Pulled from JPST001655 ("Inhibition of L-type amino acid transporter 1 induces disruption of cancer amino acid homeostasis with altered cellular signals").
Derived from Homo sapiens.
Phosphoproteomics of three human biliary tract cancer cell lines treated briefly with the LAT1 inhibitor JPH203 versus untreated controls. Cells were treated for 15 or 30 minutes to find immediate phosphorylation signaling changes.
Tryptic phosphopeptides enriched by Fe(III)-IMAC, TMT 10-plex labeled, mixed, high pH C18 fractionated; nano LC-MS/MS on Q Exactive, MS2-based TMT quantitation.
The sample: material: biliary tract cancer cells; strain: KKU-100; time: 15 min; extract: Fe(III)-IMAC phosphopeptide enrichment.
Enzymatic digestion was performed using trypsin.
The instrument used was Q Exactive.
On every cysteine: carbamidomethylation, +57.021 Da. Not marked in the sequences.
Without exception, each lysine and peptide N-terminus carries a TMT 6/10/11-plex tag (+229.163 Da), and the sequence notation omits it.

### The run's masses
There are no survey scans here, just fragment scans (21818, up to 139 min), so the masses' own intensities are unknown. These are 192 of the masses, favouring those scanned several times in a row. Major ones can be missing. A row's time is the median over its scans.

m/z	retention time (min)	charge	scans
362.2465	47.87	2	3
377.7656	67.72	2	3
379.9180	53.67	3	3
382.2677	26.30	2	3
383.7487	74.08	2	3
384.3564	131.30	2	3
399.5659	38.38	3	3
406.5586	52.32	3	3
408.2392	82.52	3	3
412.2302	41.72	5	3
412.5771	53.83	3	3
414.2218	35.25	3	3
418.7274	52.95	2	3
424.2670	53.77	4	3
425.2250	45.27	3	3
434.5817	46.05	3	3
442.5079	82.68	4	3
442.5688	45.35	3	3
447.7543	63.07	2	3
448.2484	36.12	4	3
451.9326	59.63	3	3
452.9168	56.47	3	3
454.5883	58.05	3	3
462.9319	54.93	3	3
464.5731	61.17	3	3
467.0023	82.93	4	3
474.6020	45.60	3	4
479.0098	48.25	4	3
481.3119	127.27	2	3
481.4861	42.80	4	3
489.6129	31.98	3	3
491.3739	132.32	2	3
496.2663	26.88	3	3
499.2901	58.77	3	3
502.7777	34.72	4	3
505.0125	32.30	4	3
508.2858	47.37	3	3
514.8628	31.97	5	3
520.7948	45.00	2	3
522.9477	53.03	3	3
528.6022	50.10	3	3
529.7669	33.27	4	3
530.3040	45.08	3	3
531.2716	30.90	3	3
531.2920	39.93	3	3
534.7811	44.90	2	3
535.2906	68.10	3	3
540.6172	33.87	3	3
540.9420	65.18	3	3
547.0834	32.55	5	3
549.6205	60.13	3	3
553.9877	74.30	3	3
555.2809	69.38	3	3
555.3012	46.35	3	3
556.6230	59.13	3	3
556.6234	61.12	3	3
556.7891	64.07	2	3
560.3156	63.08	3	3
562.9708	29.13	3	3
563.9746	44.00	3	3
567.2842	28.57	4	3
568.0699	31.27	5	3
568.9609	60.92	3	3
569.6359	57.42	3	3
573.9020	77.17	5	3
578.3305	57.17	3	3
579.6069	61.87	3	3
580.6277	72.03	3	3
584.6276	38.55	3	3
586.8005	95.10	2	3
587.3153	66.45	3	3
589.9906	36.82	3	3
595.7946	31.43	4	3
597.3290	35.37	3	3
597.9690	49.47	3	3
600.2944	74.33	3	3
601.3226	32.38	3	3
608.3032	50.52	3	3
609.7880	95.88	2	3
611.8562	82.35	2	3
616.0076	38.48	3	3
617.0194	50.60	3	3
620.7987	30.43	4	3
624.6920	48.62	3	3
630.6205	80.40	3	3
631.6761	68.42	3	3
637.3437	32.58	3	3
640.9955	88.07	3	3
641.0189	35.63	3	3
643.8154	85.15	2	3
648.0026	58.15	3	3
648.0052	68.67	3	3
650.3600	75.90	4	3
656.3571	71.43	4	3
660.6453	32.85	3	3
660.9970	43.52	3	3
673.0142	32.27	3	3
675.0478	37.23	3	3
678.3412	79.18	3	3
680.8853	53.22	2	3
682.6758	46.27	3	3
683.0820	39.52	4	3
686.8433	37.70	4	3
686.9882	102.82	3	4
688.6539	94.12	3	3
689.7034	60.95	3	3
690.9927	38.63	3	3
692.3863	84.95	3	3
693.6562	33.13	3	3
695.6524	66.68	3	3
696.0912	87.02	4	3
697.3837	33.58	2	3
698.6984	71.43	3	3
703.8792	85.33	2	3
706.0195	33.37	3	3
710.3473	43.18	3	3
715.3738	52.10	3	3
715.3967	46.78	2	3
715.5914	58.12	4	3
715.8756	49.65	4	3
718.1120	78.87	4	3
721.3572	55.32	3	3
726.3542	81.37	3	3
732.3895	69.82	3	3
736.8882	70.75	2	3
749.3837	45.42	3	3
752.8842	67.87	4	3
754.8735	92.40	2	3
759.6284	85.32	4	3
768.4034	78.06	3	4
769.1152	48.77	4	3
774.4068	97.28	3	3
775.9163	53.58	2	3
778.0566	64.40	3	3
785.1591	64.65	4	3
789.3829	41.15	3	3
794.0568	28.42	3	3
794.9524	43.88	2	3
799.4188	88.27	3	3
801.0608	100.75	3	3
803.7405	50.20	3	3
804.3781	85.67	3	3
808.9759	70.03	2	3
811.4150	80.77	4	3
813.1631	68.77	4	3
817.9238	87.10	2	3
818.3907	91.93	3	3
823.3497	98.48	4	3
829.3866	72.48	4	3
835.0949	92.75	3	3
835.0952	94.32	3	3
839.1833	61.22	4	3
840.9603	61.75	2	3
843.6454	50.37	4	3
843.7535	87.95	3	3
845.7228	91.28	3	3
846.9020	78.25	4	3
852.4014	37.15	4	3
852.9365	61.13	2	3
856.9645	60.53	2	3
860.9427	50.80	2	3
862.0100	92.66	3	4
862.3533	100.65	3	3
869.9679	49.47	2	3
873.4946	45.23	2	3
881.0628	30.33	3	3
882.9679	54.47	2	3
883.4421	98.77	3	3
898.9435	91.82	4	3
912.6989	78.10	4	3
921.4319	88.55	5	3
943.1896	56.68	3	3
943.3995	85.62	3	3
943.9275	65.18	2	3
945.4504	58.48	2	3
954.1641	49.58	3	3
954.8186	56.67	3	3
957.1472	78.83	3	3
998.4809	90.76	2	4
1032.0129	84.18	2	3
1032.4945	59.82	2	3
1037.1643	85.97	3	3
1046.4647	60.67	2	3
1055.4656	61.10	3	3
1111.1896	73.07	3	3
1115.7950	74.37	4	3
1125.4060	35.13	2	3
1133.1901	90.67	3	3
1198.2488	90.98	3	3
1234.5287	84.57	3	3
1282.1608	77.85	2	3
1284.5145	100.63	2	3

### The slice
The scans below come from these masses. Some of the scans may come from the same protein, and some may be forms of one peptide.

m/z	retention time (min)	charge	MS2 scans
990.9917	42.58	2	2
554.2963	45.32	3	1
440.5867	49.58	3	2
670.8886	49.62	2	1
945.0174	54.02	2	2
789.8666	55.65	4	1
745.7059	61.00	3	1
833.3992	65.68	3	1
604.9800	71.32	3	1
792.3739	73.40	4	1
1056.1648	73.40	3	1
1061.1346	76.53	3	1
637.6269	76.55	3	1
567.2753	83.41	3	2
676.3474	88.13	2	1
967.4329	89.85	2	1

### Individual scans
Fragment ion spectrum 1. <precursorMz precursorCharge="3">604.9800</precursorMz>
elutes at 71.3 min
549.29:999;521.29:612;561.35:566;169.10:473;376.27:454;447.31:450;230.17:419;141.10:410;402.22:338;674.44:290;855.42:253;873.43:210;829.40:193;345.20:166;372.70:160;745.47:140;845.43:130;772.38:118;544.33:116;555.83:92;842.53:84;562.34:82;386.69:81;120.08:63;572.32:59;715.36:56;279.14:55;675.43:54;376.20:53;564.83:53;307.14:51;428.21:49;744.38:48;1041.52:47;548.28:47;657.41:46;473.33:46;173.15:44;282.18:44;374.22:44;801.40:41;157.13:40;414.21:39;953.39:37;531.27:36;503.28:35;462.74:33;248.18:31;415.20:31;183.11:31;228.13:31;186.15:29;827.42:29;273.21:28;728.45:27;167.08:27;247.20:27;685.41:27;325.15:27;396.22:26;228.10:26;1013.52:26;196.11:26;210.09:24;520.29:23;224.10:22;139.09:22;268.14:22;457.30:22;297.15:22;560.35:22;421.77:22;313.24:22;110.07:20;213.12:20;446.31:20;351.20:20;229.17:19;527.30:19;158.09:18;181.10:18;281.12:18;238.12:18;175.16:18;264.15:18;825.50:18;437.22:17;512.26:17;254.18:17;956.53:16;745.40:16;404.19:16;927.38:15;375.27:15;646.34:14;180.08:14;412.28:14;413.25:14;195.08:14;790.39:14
Peak labels:
376.27,y1
447.31,y2
561.35,y3
674.44,y4
745.47,y5
842.53,y6
421.77,y6²⁺
345.20,b1
402.22,b2
549.29,b3
646.34,b4
544.33,y3-NH3
657.41,y4-NH3
728.45,y5-NH3
825.50,y6-NH3
413.25,y6-NH3²⁺
531.27,b3-H2O
715.36,b5-H3PO4
772.38,b6-H3PO4
873.43,b7-H3PO4
953.39,b7-H2O
1041.52,b9-H3PO4
374.22,a2
521.29,a3
572.32,prec-H3PO4³⁺
141.10,int PA-CO
169.10,int PA
228.13,int LN
282.18,int PAL
396.22,int PALN
120.08,immonium F
230.17,cleaved tag
Peptide matches:
* DGFPS[Phospho]GTPALNAK (80%)
* DGFPSGT[Phospho]PALNAK (20%)
These differ only in where the modification sits.

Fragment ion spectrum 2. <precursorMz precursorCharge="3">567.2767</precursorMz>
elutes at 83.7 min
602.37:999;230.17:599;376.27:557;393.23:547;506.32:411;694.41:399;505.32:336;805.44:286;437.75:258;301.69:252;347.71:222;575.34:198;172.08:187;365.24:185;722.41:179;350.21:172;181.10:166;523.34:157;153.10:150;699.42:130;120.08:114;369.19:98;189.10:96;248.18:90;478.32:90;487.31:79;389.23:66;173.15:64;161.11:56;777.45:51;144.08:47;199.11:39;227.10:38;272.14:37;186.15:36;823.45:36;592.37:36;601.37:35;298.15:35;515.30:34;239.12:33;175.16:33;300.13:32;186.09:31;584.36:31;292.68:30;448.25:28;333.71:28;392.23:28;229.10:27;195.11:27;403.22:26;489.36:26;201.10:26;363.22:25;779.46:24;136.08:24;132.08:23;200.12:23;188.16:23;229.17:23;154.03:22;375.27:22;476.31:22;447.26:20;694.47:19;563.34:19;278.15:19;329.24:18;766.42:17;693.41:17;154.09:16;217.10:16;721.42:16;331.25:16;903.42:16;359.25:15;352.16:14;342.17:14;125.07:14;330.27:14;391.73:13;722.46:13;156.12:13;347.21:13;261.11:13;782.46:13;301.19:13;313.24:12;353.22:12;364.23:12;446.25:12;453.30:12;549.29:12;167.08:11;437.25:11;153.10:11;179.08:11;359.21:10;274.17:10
Peak labels:
376.27,y1
505.32,y2
602.37,y3
301.69,y3²⁺
699.42,y4
350.21,y4²⁺
393.23,b1
506.32,b2
359.25,y1-NH3
487.31,y2-H2O
584.36,y3-H2O
292.68,y3-H2O²⁺
782.46,y5-H3PO4
391.73,y5-H3PO4²⁺
575.34,b3-H3PO4
722.41,b4-H3PO4
903.42,b5-H3PO4
365.24,a1
478.32,a2
195.11,int PP
199.11,int PE-CO
227.10,int PE
120.08,immonium F
136.08,immonium Y
230.17,cleaved tag
Peptide matches:
* YLS[Phospho]FT[Phospho]PPEK (99%)

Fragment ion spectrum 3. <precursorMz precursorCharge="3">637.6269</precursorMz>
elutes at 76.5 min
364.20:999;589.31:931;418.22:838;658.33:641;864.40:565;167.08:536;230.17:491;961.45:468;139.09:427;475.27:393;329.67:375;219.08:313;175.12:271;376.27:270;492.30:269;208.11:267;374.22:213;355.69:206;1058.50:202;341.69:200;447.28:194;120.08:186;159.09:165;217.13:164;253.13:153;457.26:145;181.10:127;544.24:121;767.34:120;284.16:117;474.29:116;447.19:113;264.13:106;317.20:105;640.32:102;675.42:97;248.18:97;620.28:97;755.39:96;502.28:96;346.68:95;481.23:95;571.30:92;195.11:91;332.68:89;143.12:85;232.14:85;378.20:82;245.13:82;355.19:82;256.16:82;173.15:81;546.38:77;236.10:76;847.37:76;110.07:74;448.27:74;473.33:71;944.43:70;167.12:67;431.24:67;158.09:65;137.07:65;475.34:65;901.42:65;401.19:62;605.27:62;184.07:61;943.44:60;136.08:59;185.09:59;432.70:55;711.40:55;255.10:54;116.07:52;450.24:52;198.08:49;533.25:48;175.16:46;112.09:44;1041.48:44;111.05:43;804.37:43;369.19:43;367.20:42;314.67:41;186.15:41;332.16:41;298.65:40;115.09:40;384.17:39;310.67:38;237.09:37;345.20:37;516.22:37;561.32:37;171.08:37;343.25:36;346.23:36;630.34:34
Peak labels:
175.12,y1
232.14,y2
418.22,y3
533.25,y4
620.28,y5
767.34,y6
864.40,y7
432.70,y7²⁺
961.45,y8
481.23,y8²⁺
1058.50,y9
317.20,b1
374.22,b2
475.27,b3
589.31,b4
158.09,y1-NH3
401.19,y3-NH3
516.22,y4-NH3
847.37,y7-NH3
943.44,y8-H2O
944.43,y8-NH3
1041.48,y9-NH3
457.26,b3-H2O
571.30,b4-H2O
658.33,b5-H3PO4
755.39,b6-H3PO4
346.23,a2
447.28,a3
561.32,a4
167.12,int PP-CO
195.11,int PP
217.13,int PF-CO
245.13,int PF
332.16,int PFS
447.19,int PFSD
544.24,int PPFSD
112.09,immonium R-NH3
120.08,immonium F
159.09,immonium W
230.17,cleaved tag
Peptide matches:
* SGTNS[Phospho]PPPPFSDWGR (99%)

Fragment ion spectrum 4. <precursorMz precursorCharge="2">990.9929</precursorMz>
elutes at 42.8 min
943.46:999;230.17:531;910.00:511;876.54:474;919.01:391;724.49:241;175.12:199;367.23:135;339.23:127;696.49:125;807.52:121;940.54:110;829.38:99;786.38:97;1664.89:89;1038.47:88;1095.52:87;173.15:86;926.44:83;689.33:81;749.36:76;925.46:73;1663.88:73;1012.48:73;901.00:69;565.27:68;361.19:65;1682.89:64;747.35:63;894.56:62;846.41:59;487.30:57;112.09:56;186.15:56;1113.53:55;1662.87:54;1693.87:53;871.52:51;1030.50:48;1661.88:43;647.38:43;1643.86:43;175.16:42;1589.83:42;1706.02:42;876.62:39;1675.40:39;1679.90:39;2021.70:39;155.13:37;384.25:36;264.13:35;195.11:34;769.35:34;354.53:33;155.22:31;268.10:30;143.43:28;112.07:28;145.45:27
Peak labels:
175.12,y1
361.19,y3
565.27,y5
749.36,y7
846.41,y8
943.46,y9
367.23,b1
724.49,b2
871.52,b3
829.38,y8-NH3
925.46,y9-H2O
926.44,y9-NH3
1012.48,y10-H3PO4
807.52,b3-CH4SO
940.54,b4-H3PO4
339.23,a1
696.49,a2
769.35,int KM[Oxidation]S[Phospho]P
112.09,immonium R-NH3
230.17,cleaved tag
Peptide matches:
* HKM[Oxidation]S[Phospho]PPPSGFGER (99%)

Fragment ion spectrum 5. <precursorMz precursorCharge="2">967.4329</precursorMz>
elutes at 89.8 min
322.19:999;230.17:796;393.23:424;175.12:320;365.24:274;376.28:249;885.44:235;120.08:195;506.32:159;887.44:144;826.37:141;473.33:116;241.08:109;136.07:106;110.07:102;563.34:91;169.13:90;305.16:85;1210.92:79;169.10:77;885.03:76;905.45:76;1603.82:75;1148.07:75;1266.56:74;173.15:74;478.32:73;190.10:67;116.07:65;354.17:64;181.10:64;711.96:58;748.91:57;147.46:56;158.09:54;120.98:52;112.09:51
Peak labels:
175.12,y1
322.19,y2
885.44,y7
393.23,b1
506.32,b2
563.34,b3
158.09,y1-NH3
305.16,y2-NH3
365.24,a1
478.32,a2
112.09,immonium R-NH3
120.08,immonium F
136.07,immonium Y
230.17,cleaved tag
Peptide matches:
* YLGGS[Phospho]M[Oxidation]DLSTFDFR (90%)

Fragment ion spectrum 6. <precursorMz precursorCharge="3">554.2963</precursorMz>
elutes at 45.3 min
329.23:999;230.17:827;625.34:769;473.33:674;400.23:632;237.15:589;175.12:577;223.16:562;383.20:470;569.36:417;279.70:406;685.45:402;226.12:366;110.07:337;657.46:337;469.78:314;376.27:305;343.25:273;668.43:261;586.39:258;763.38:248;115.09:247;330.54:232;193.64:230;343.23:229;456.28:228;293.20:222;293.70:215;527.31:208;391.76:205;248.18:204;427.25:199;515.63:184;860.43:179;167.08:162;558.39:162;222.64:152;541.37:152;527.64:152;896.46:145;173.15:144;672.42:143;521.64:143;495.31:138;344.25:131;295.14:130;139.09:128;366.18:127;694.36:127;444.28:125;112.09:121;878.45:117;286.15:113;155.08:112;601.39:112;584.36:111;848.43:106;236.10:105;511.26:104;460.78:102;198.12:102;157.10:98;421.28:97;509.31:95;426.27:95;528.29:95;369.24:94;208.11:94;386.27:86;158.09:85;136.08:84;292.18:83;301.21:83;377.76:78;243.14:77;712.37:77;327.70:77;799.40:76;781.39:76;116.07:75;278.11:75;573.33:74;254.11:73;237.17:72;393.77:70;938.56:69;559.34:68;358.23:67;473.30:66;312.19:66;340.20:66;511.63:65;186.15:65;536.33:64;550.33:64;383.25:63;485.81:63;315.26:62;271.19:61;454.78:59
Peak labels:
175.12,y1
400.23,y3
528.29,y4
625.34,y5
712.37,y6
386.27,b1
193.64,b1²⁺
473.30,b2
237.15,b2²⁺
586.39,b3
293.70,b3²⁺
685.45,b4
343.23,b4²⁺
391.76,b5²⁺
158.09,y1-NH3
286.15,y2-NH3
383.20,y3-NH3
511.26,y4-NH3
694.36,y6-H2O
781.39,y7-H3PO4
878.45,y8-H3PO4
456.28,b2-NH3
569.36,b3-NH3
668.43,b4-NH3
426.27,b6-H3PO4²⁺
938.56,b7-H3PO4
469.78,b7-H3PO4²⁺
558.39,a3
657.46,a4
521.64,prec-H3PO4³⁺
112.09,immonium R-NH3
230.17,cleaved tag
Peptide matches:
* RSIVPS[Phospho]SPQPQR (85%)
* RSIVPSS[Phospho]PQPQR (15%)
These differ only in where the modification sits.

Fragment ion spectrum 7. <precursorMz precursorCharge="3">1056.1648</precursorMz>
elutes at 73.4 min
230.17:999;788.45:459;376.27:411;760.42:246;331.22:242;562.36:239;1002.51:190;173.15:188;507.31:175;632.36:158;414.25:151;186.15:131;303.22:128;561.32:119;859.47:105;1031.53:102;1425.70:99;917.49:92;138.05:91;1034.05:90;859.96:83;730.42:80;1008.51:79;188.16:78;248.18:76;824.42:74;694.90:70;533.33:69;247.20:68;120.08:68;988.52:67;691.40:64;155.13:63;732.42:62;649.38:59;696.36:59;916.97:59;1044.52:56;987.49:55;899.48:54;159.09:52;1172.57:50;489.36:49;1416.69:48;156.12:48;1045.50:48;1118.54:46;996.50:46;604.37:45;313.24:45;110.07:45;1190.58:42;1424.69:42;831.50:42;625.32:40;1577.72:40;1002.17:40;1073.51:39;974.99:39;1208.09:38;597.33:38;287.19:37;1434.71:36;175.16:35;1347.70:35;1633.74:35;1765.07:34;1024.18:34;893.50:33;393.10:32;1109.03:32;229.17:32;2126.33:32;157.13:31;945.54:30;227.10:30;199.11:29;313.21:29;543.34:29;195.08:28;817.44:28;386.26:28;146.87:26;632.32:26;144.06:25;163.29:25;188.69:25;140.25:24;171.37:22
Peak labels:
376.27,y1
562.36,y2
691.40,y3
788.45,y4
917.49,y5
1031.53,y6
694.90,y7²⁺
730.42,y8²⁺
916.97,y11²⁺
331.22,b1
625.32,b3
696.36,b4
824.42,b5
899.48,y5-H2O
1073.51,y14-H3PO4²⁺
414.25,b2-CH4SO
561.32,b3-CH4SO
632.36,b4-CH4SO
760.42,b5-CH4SO
988.52,b7-CH4SO
303.22,a1
597.33,a3
120.08,immonium F
159.09,immonium W
230.17,cleaved tag
Peptide matches:
* TM[Oxidation]FAQVES[Phospho]DDEEAKNEPEWK (99%)

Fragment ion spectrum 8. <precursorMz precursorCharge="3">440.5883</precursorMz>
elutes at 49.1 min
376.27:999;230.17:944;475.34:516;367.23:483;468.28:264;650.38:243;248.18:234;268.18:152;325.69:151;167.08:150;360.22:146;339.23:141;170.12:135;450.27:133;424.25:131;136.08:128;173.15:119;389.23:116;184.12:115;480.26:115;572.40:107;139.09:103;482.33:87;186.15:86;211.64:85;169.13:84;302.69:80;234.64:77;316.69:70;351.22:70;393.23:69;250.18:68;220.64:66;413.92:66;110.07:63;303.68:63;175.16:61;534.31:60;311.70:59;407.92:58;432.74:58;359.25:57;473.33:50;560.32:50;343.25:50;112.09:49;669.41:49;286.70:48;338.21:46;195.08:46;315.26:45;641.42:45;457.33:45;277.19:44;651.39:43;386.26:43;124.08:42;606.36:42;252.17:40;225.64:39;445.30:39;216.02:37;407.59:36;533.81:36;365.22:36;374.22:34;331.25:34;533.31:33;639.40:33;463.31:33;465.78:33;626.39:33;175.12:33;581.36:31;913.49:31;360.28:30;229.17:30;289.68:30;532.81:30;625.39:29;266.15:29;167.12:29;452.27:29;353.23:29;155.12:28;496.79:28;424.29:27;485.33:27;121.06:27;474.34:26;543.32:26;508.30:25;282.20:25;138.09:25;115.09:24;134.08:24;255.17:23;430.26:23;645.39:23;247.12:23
Peak labels:
376.27,y1
475.34,y2
572.40,y3
286.70,y3²⁺
367.23,b1
184.12,b1²⁺
468.28,b2
234.64,b2²⁺
581.36,b3
359.25,y1-NH3
457.33,y2-H2O
641.42,y4-H3PO4
450.27,b2-H2O
225.64,b2-H2O²⁺
650.38,b4-H3PO4
325.69,b4-H3PO4²⁺
374.22,b5-H3PO4²⁺
339.23,a1
110.07,immonium H
230.17,cleaved tag
Peptide matches:
* HTLS[Phospho]PVK (98%)

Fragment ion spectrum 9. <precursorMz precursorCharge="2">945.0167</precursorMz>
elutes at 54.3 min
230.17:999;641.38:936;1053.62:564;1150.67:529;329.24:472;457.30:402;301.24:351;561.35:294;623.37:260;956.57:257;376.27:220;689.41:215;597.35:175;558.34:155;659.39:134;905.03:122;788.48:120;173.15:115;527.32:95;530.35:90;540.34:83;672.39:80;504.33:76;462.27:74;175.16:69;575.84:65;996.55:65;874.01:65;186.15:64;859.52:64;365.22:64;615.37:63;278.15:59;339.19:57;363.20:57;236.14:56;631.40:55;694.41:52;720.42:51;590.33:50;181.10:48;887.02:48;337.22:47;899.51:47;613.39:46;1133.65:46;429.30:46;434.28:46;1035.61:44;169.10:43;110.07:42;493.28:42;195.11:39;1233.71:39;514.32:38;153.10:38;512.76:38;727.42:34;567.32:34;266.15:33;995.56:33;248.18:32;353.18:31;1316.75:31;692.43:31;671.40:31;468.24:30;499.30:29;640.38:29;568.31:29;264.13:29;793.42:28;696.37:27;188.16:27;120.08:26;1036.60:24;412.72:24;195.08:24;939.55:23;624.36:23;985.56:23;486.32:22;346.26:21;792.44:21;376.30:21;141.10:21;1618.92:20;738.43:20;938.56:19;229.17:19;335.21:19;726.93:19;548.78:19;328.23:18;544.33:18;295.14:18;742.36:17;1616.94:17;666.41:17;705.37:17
Peak labels:
376.27,y1
504.33,y2
561.35,y3
689.41,y4
788.48,y5
859.52,y6
956.57,y7
1053.62,y8
527.32,y8²⁺
1150.67,y9
575.84,y9²⁺
329.24,b1
457.30,b2
558.34,b3
486.32,y2-H2O
544.33,y3-NH3
671.40,y4-H2O
672.39,y4-NH3
939.55,y7-NH3
1036.60,y8-NH3
1133.65,y9-NH3
567.32,y9-NH3²⁺
1233.71,y10-H3PO4
540.34,b3-H2O
641.38,b4-H3PO4
738.43,b5-H3PO4
301.24,a1
429.30,a2
530.35,a3
141.10,int PA-CO
169.10,int PA
195.11,int PP
266.15,int PPA
363.20,int PPPA
365.22,int PPAV
462.27,int PPPAV
493.28,int PPAVQ
590.33,int PPPAVQ
230.17,cleaved tag
Peptide matches:
* VQTT[Phospho]PPPAVQGQK (99%)

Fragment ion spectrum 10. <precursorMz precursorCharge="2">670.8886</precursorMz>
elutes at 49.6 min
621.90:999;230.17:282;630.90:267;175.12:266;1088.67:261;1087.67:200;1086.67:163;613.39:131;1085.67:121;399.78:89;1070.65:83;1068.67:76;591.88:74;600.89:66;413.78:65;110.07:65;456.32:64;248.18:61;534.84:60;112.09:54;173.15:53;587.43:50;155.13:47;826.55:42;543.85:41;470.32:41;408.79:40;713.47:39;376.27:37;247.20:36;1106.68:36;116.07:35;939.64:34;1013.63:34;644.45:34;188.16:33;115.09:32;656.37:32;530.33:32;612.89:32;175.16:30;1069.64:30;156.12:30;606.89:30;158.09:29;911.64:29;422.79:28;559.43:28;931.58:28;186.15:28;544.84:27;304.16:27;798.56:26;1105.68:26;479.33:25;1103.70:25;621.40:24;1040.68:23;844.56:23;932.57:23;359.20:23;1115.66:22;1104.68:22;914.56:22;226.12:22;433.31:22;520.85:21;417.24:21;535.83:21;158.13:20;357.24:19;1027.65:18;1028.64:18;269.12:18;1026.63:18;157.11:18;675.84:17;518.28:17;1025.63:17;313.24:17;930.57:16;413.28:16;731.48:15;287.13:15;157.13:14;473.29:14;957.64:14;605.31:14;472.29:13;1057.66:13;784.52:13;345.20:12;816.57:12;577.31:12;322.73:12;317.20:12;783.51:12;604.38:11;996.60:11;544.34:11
Peak labels:
175.12,y1
304.16,y2
417.24,y3
530.33,y4
587.43,b1
644.45,b2
157.11,y1-H2O
158.09,y1-NH3
287.13,y2-NH3
656.37,y6-H3PO4
713.47,b3-H3PO4
826.55,b4-H3PO4
413.78,b4-H3PO4²⁺
939.64,b5-H3PO4
470.32,b5-H3PO4²⁺
1068.67,b6-H3PO4
534.84,b6-H3PO4²⁺
559.43,a1
621.90,prec-H3PO4²⁺
112.09,immonium R-NH3
230.17,cleaved tag
Peptide matches:
* KGS[Phospho]LIER (99%)

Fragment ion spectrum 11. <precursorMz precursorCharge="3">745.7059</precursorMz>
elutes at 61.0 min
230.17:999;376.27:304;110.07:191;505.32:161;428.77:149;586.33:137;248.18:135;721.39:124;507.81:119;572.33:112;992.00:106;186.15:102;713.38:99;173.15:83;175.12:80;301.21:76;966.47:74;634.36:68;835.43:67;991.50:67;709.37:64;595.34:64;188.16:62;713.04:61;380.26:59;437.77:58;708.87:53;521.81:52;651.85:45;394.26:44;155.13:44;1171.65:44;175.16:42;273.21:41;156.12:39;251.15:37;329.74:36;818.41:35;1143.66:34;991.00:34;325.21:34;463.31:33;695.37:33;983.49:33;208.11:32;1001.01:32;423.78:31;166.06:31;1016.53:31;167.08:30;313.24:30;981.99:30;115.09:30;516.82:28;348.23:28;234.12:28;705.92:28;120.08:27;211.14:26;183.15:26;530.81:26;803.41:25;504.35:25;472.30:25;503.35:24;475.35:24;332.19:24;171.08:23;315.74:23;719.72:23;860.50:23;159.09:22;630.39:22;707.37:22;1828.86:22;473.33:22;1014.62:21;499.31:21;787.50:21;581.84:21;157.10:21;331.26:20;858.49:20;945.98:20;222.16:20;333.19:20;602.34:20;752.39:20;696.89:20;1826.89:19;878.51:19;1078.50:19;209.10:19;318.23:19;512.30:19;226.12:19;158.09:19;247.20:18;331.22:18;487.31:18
Peak labels:
376.27,y1
505.32,y2
634.36,y3
721.39,y4
835.43,y5
966.47,y6
301.21,b1
329.74,b2²⁺
787.50,b3
394.26,b3²⁺
487.31,y2-H2O
818.41,y5-NH3
1078.50,y7-NH3
428.77,b4-H3PO4²⁺
521.81,b5-H3PO4²⁺
1171.65,b6-H3PO4
586.33,b6-H3PO4²⁺
651.85,b7-H3PO4²⁺
708.87,b8-H3PO4²⁺
752.39,b9-H3PO4²⁺
273.21,a1
713.04,prec-H3PO4³⁺
159.09,immonium W
230.17,cleaved tag
709.37,b8-H3PO4²⁺ 13C
713.38,prec-H3PO4³⁺ 13C
Peptide matches:
* AKES[Phospho]WEMNSEEK (99%)

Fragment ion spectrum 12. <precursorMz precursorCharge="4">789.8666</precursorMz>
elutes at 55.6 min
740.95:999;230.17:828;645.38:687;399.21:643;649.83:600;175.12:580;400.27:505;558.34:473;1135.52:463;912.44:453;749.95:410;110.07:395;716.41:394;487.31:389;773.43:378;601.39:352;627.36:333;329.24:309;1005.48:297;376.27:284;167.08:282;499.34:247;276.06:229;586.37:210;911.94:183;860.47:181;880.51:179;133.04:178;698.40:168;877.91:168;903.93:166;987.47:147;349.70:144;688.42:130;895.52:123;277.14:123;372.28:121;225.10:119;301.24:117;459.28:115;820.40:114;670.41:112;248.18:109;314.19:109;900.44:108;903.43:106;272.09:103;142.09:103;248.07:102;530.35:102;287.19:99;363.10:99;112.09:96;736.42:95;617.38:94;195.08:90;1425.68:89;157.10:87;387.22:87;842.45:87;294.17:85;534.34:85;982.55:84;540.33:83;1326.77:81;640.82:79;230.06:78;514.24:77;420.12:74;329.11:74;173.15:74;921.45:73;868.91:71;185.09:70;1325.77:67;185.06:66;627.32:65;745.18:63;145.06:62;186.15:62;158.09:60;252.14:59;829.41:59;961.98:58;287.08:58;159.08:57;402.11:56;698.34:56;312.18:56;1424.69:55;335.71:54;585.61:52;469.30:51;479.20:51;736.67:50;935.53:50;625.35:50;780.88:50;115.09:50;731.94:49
Peak labels:
175.12,y1
312.18,y2
399.21,y3
514.24,y4
627.32,y5
1005.48,y9
649.83,y11²⁺
329.24,b1
400.27,b2
487.31,b3
558.34,b4
645.38,b5
716.41,b6
773.43,b7
860.47,b8
1135.52,b10
158.09,y1-NH3
294.17,y2-H2O
987.47,y9-H2O
640.82,y11-H2O²⁺
698.34,y12-NH3²⁺
820.40,y14-NH3²⁺
911.94,y16-H3PO4²⁺
469.30,b3-H2O
540.33,b4-H2O
627.36,b5-H2O
698.40,b6-H2O
842.45,b8-H2O
301.24,a1
372.28,a2
530.35,a4
617.38,a5
688.42,a6
145.06,int GS
159.08,int AS
225.10,int SH
230.06,int SC-H2O
248.07,int SC
276.06,int CD
363.10,int SCD
420.12,int GSCD
110.07,immonium H
112.09,immonium R-NH3
133.04,immonium C(cam)
230.17,cleaved tag
912.44,y16-H3PO4²⁺ 13C
Peptide matches:
* VASASAGSCDVPS[Phospho]PFNHRPGSHLDSHR selected as M+2 (55%)
* VASASAGSCDVPS[Phospho]PFN[Deamidated]HRPGSHLDSHR selected as M+1 (40%)
Deamidation and a 13C precursor both add about 1 Da.

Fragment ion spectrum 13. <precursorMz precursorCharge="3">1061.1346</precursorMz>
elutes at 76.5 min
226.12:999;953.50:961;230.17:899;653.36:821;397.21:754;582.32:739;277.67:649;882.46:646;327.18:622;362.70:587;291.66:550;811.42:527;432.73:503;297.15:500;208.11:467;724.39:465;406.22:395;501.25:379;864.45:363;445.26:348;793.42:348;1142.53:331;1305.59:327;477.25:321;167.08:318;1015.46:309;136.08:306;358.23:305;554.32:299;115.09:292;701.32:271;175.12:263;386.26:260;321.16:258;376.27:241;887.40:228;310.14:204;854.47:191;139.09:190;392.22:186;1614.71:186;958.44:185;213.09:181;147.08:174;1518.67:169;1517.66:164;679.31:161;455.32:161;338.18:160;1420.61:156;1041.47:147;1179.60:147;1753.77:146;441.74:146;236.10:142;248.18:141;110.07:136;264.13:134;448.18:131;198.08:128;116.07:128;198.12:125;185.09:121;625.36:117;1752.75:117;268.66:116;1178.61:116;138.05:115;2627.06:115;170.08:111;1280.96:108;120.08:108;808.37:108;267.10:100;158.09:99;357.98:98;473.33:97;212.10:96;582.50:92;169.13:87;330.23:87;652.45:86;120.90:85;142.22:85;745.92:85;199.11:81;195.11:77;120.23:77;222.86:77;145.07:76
Peak labels:
175.12,y1
338.18,y2
501.25,y3
701.32,y5
887.40,y6
958.44,y7
358.23,b1
445.26,b2
582.32,b3
291.66,b3²⁺
653.36,b4
327.18,b4²⁺
724.39,b5
362.70,b5²⁺
811.42,b6
406.22,b6²⁺
882.46,b7
441.74,b7²⁺
953.50,b8
477.25,b8²⁺
1178.61,b10
158.09,y1-NH3
321.16,y2-NH3
1041.47,y8-CH4SO
1142.53,y9-CH4SO
1305.59,y10-CH4SO
1420.61,y11-CH4SO
1517.66,y12-CH4SO
793.42,b6-H2O
397.21,b6-H2O²⁺
864.45,b7-H2O
432.73,b7-H2O²⁺
330.23,a1
554.32,a3
625.36,a4
854.47,a7
185.09,int PD-CO
195.11,int PP
198.12,int PQ-CO
213.09,int PD
226.12,int PQ
297.15,int APQ
310.14,int PPD
110.07,immonium H
136.08,immonium Y
230.17,cleaved tag
1179.60,b10 13C
1518.67,y12-CH4SO 13C
Peptide matches:
* QSHAASAAPQASS[Phospho]PPDYTM[Oxidation]AWAEYYR (55%)
* QSHAASAAPQAS[Phospho]SPPDYTM[Oxidation]AWAEYYR (20%)
* QSHAASAAPQASSPPDYT[Phospho]M[Oxidation]AWAEYYR (15%)
* QSHAASAAPQASSPPDY[Phospho]TM[Oxidation]AWAEYYR (5%)
These differ only in where the modification sits.

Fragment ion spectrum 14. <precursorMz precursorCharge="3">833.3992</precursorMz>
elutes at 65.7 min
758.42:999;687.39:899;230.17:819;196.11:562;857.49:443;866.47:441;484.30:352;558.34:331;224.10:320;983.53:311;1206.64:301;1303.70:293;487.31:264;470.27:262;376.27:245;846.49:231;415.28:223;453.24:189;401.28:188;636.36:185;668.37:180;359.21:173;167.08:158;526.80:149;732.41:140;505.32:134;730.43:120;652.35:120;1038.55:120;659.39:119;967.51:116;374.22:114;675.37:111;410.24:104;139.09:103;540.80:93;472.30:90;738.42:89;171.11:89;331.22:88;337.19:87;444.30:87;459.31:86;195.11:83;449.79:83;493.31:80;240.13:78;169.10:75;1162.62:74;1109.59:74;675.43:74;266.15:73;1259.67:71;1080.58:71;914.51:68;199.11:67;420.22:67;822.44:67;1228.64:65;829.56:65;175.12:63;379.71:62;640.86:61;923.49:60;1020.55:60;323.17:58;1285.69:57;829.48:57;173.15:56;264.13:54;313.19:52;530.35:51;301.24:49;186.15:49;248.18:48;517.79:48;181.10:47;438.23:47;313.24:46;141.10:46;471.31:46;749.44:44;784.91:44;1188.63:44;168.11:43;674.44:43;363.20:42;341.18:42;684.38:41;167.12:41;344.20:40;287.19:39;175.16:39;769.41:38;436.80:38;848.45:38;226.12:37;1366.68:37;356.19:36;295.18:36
Peak labels:
175.12,y1
331.22,y2
444.30,y3
558.34,y4
687.39,y5
344.20,y5²⁺
758.42,y6
379.71,y6²⁺
287.19,b1
487.31,b3
459.31,a3
230.17,cleaved tag
Peptide matches:
* GLSRECGEDEQYSAENLRR (90%)

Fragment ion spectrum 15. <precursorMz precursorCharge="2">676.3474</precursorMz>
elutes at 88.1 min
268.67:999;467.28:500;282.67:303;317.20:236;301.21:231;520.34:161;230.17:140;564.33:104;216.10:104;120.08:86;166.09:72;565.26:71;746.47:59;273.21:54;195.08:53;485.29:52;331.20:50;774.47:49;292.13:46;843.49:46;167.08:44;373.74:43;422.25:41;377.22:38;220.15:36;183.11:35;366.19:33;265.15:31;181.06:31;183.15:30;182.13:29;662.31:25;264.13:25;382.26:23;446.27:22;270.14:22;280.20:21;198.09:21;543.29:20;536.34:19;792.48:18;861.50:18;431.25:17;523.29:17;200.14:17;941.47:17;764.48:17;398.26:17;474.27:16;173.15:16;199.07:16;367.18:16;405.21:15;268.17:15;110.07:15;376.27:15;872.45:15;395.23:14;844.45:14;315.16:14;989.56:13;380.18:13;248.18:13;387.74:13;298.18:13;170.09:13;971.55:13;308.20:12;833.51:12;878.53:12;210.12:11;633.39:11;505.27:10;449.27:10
Peak labels:
166.09,y1
265.15,y2
301.21,b1
398.26,b2
565.26,b3
662.31,b4
872.45,b6
467.28,b3-H3PO4
564.33,b4-H3PO4
774.47,b6-H3PO4
861.50,b7-H3PO4
941.47,b7-H2O
989.56,b8-H3PO4
273.21,a1
844.45,a6
298.18,int PLS
308.20,int PPL
315.16,int SQV
395.23,int PPLS
523.29,int PPLSQ
120.08,immonium F
230.17,cleaved tag
Peptide matches:
* APS[Phospho]PPLSQVF (99%)

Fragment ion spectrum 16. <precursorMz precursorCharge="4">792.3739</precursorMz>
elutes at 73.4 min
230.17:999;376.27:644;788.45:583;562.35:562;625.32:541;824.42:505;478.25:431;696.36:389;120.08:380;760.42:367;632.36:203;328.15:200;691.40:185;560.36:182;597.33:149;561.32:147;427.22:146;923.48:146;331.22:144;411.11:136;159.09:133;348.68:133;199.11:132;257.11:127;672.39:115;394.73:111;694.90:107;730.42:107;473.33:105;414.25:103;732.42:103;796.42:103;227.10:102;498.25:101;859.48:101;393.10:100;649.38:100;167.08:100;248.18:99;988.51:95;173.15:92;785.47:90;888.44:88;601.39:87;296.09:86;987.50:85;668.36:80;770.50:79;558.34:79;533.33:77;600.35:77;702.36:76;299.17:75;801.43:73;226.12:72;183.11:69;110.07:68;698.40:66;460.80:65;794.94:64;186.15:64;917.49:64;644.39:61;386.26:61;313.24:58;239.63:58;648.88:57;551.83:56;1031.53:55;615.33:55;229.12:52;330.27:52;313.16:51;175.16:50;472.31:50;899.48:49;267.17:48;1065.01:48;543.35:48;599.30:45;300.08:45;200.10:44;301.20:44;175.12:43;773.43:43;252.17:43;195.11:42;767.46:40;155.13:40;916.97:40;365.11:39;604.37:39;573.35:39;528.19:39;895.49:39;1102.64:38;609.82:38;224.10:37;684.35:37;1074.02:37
Same neutral mass as scan 7, in a different charge state and at about the same time. The peaks in common include that scan's y2, y3, y4, y5, y6, y7²⁺, y8²⁺ and y11²⁺.
Peak labels:
376.27,y1
562.35,y2
691.40,y3
788.45,y4
394.73,y4²⁺
917.49,y5
1031.53,y6
694.90,y7²⁺
730.42,y8²⁺
794.94,y9²⁺
916.97,y11²⁺
331.22,b1
478.25,b2
625.32,b3
696.36,b4
824.42,b5
923.48,b6
899.48,y5-H2O
414.25,b2-CH4SO
561.32,b3-CH4SO
632.36,b4-CH4SO
760.42,b5-CH4SO
859.48,b6-CH4SO
597.33,a3
668.36,a4
796.42,a5
895.49,a6
199.11,int EP-CO
200.10,int AQ
227.10,int EP
229.12,int VE
472.31,int KN
543.35,int AKN
558.34,int EAK
672.39,int EAKN
698.40,int KNEP
120.08,immonium F
159.09,immonium W
230.17,cleaved tag
Peptide matches:
* TM[Oxidation]FAQVES[Phospho]DDEEAKNEPEWK (90%)

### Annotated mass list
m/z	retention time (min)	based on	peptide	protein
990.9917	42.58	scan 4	HKM[Oxidation]S[Phospho]PPPSGFGER	RAVER1
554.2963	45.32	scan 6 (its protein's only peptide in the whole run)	RSIVPS[Phospho]SPQPQR (site uncertain)	STIM2 (rests on one peptide)
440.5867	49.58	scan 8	HTLS[Phospho]PVK	CLSPN
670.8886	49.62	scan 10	KGS[Phospho]LIER	USP54
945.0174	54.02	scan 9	VQTT[Phospho]PPPAVQGQK	AAK1
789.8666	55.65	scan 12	VASASAGSCDVPS[Phospho]PFNHRPGSHLDSHR selected as M+2 (uncertain)	DBN1
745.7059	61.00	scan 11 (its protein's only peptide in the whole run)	AKES[Phospho]WEMNSEEK	FKBP4 (rests on one peptide)
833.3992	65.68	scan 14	GLSRECGEDEQYSAENLRR	USP54
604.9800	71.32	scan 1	DGFPS[Phospho]GTPALNAK (site uncertain)	PAK2
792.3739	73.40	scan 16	TM[Oxidation]FAQVES[Phospho]DDEEAKNEPEWK	WDR70
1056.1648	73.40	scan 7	TM[Oxidation]FAQVES[Phospho]DDEEAKNEPEWK	WDR70
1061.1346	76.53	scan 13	QSHAASAAPQASS[Phospho]PPDYTM[Oxidation]AWAEYYR (site uncertain)	FUBP3
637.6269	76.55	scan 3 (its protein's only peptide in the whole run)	SGTNS[Phospho]PPPPFSDWGR	FBXO4 (rests on one peptide)
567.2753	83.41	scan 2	YLS[Phospho]FT[Phospho]PPEK	PAK2
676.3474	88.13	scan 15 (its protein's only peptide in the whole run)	APS[Phospho]PPLSQVF	EIF4ENIF1 (rests on one peptide)
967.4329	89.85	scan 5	YLGGS[Phospho]M[Oxidation]DLSTFDFR	MBD3

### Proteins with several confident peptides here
- Scans 1 and 2: 2 peptides of Serine/threonine-protein kinase PAK 2 (PAK2, Q13177). These scans cover residues 139-160 of its 524 residues.
- Scans 10 and 14: 2 peptides of Ubiquitin carboxyl-terminal hydrolase 54 (USP54, Q70EL1). These scans cover residues 454-460 and 1396-1414 of its 1684 residues.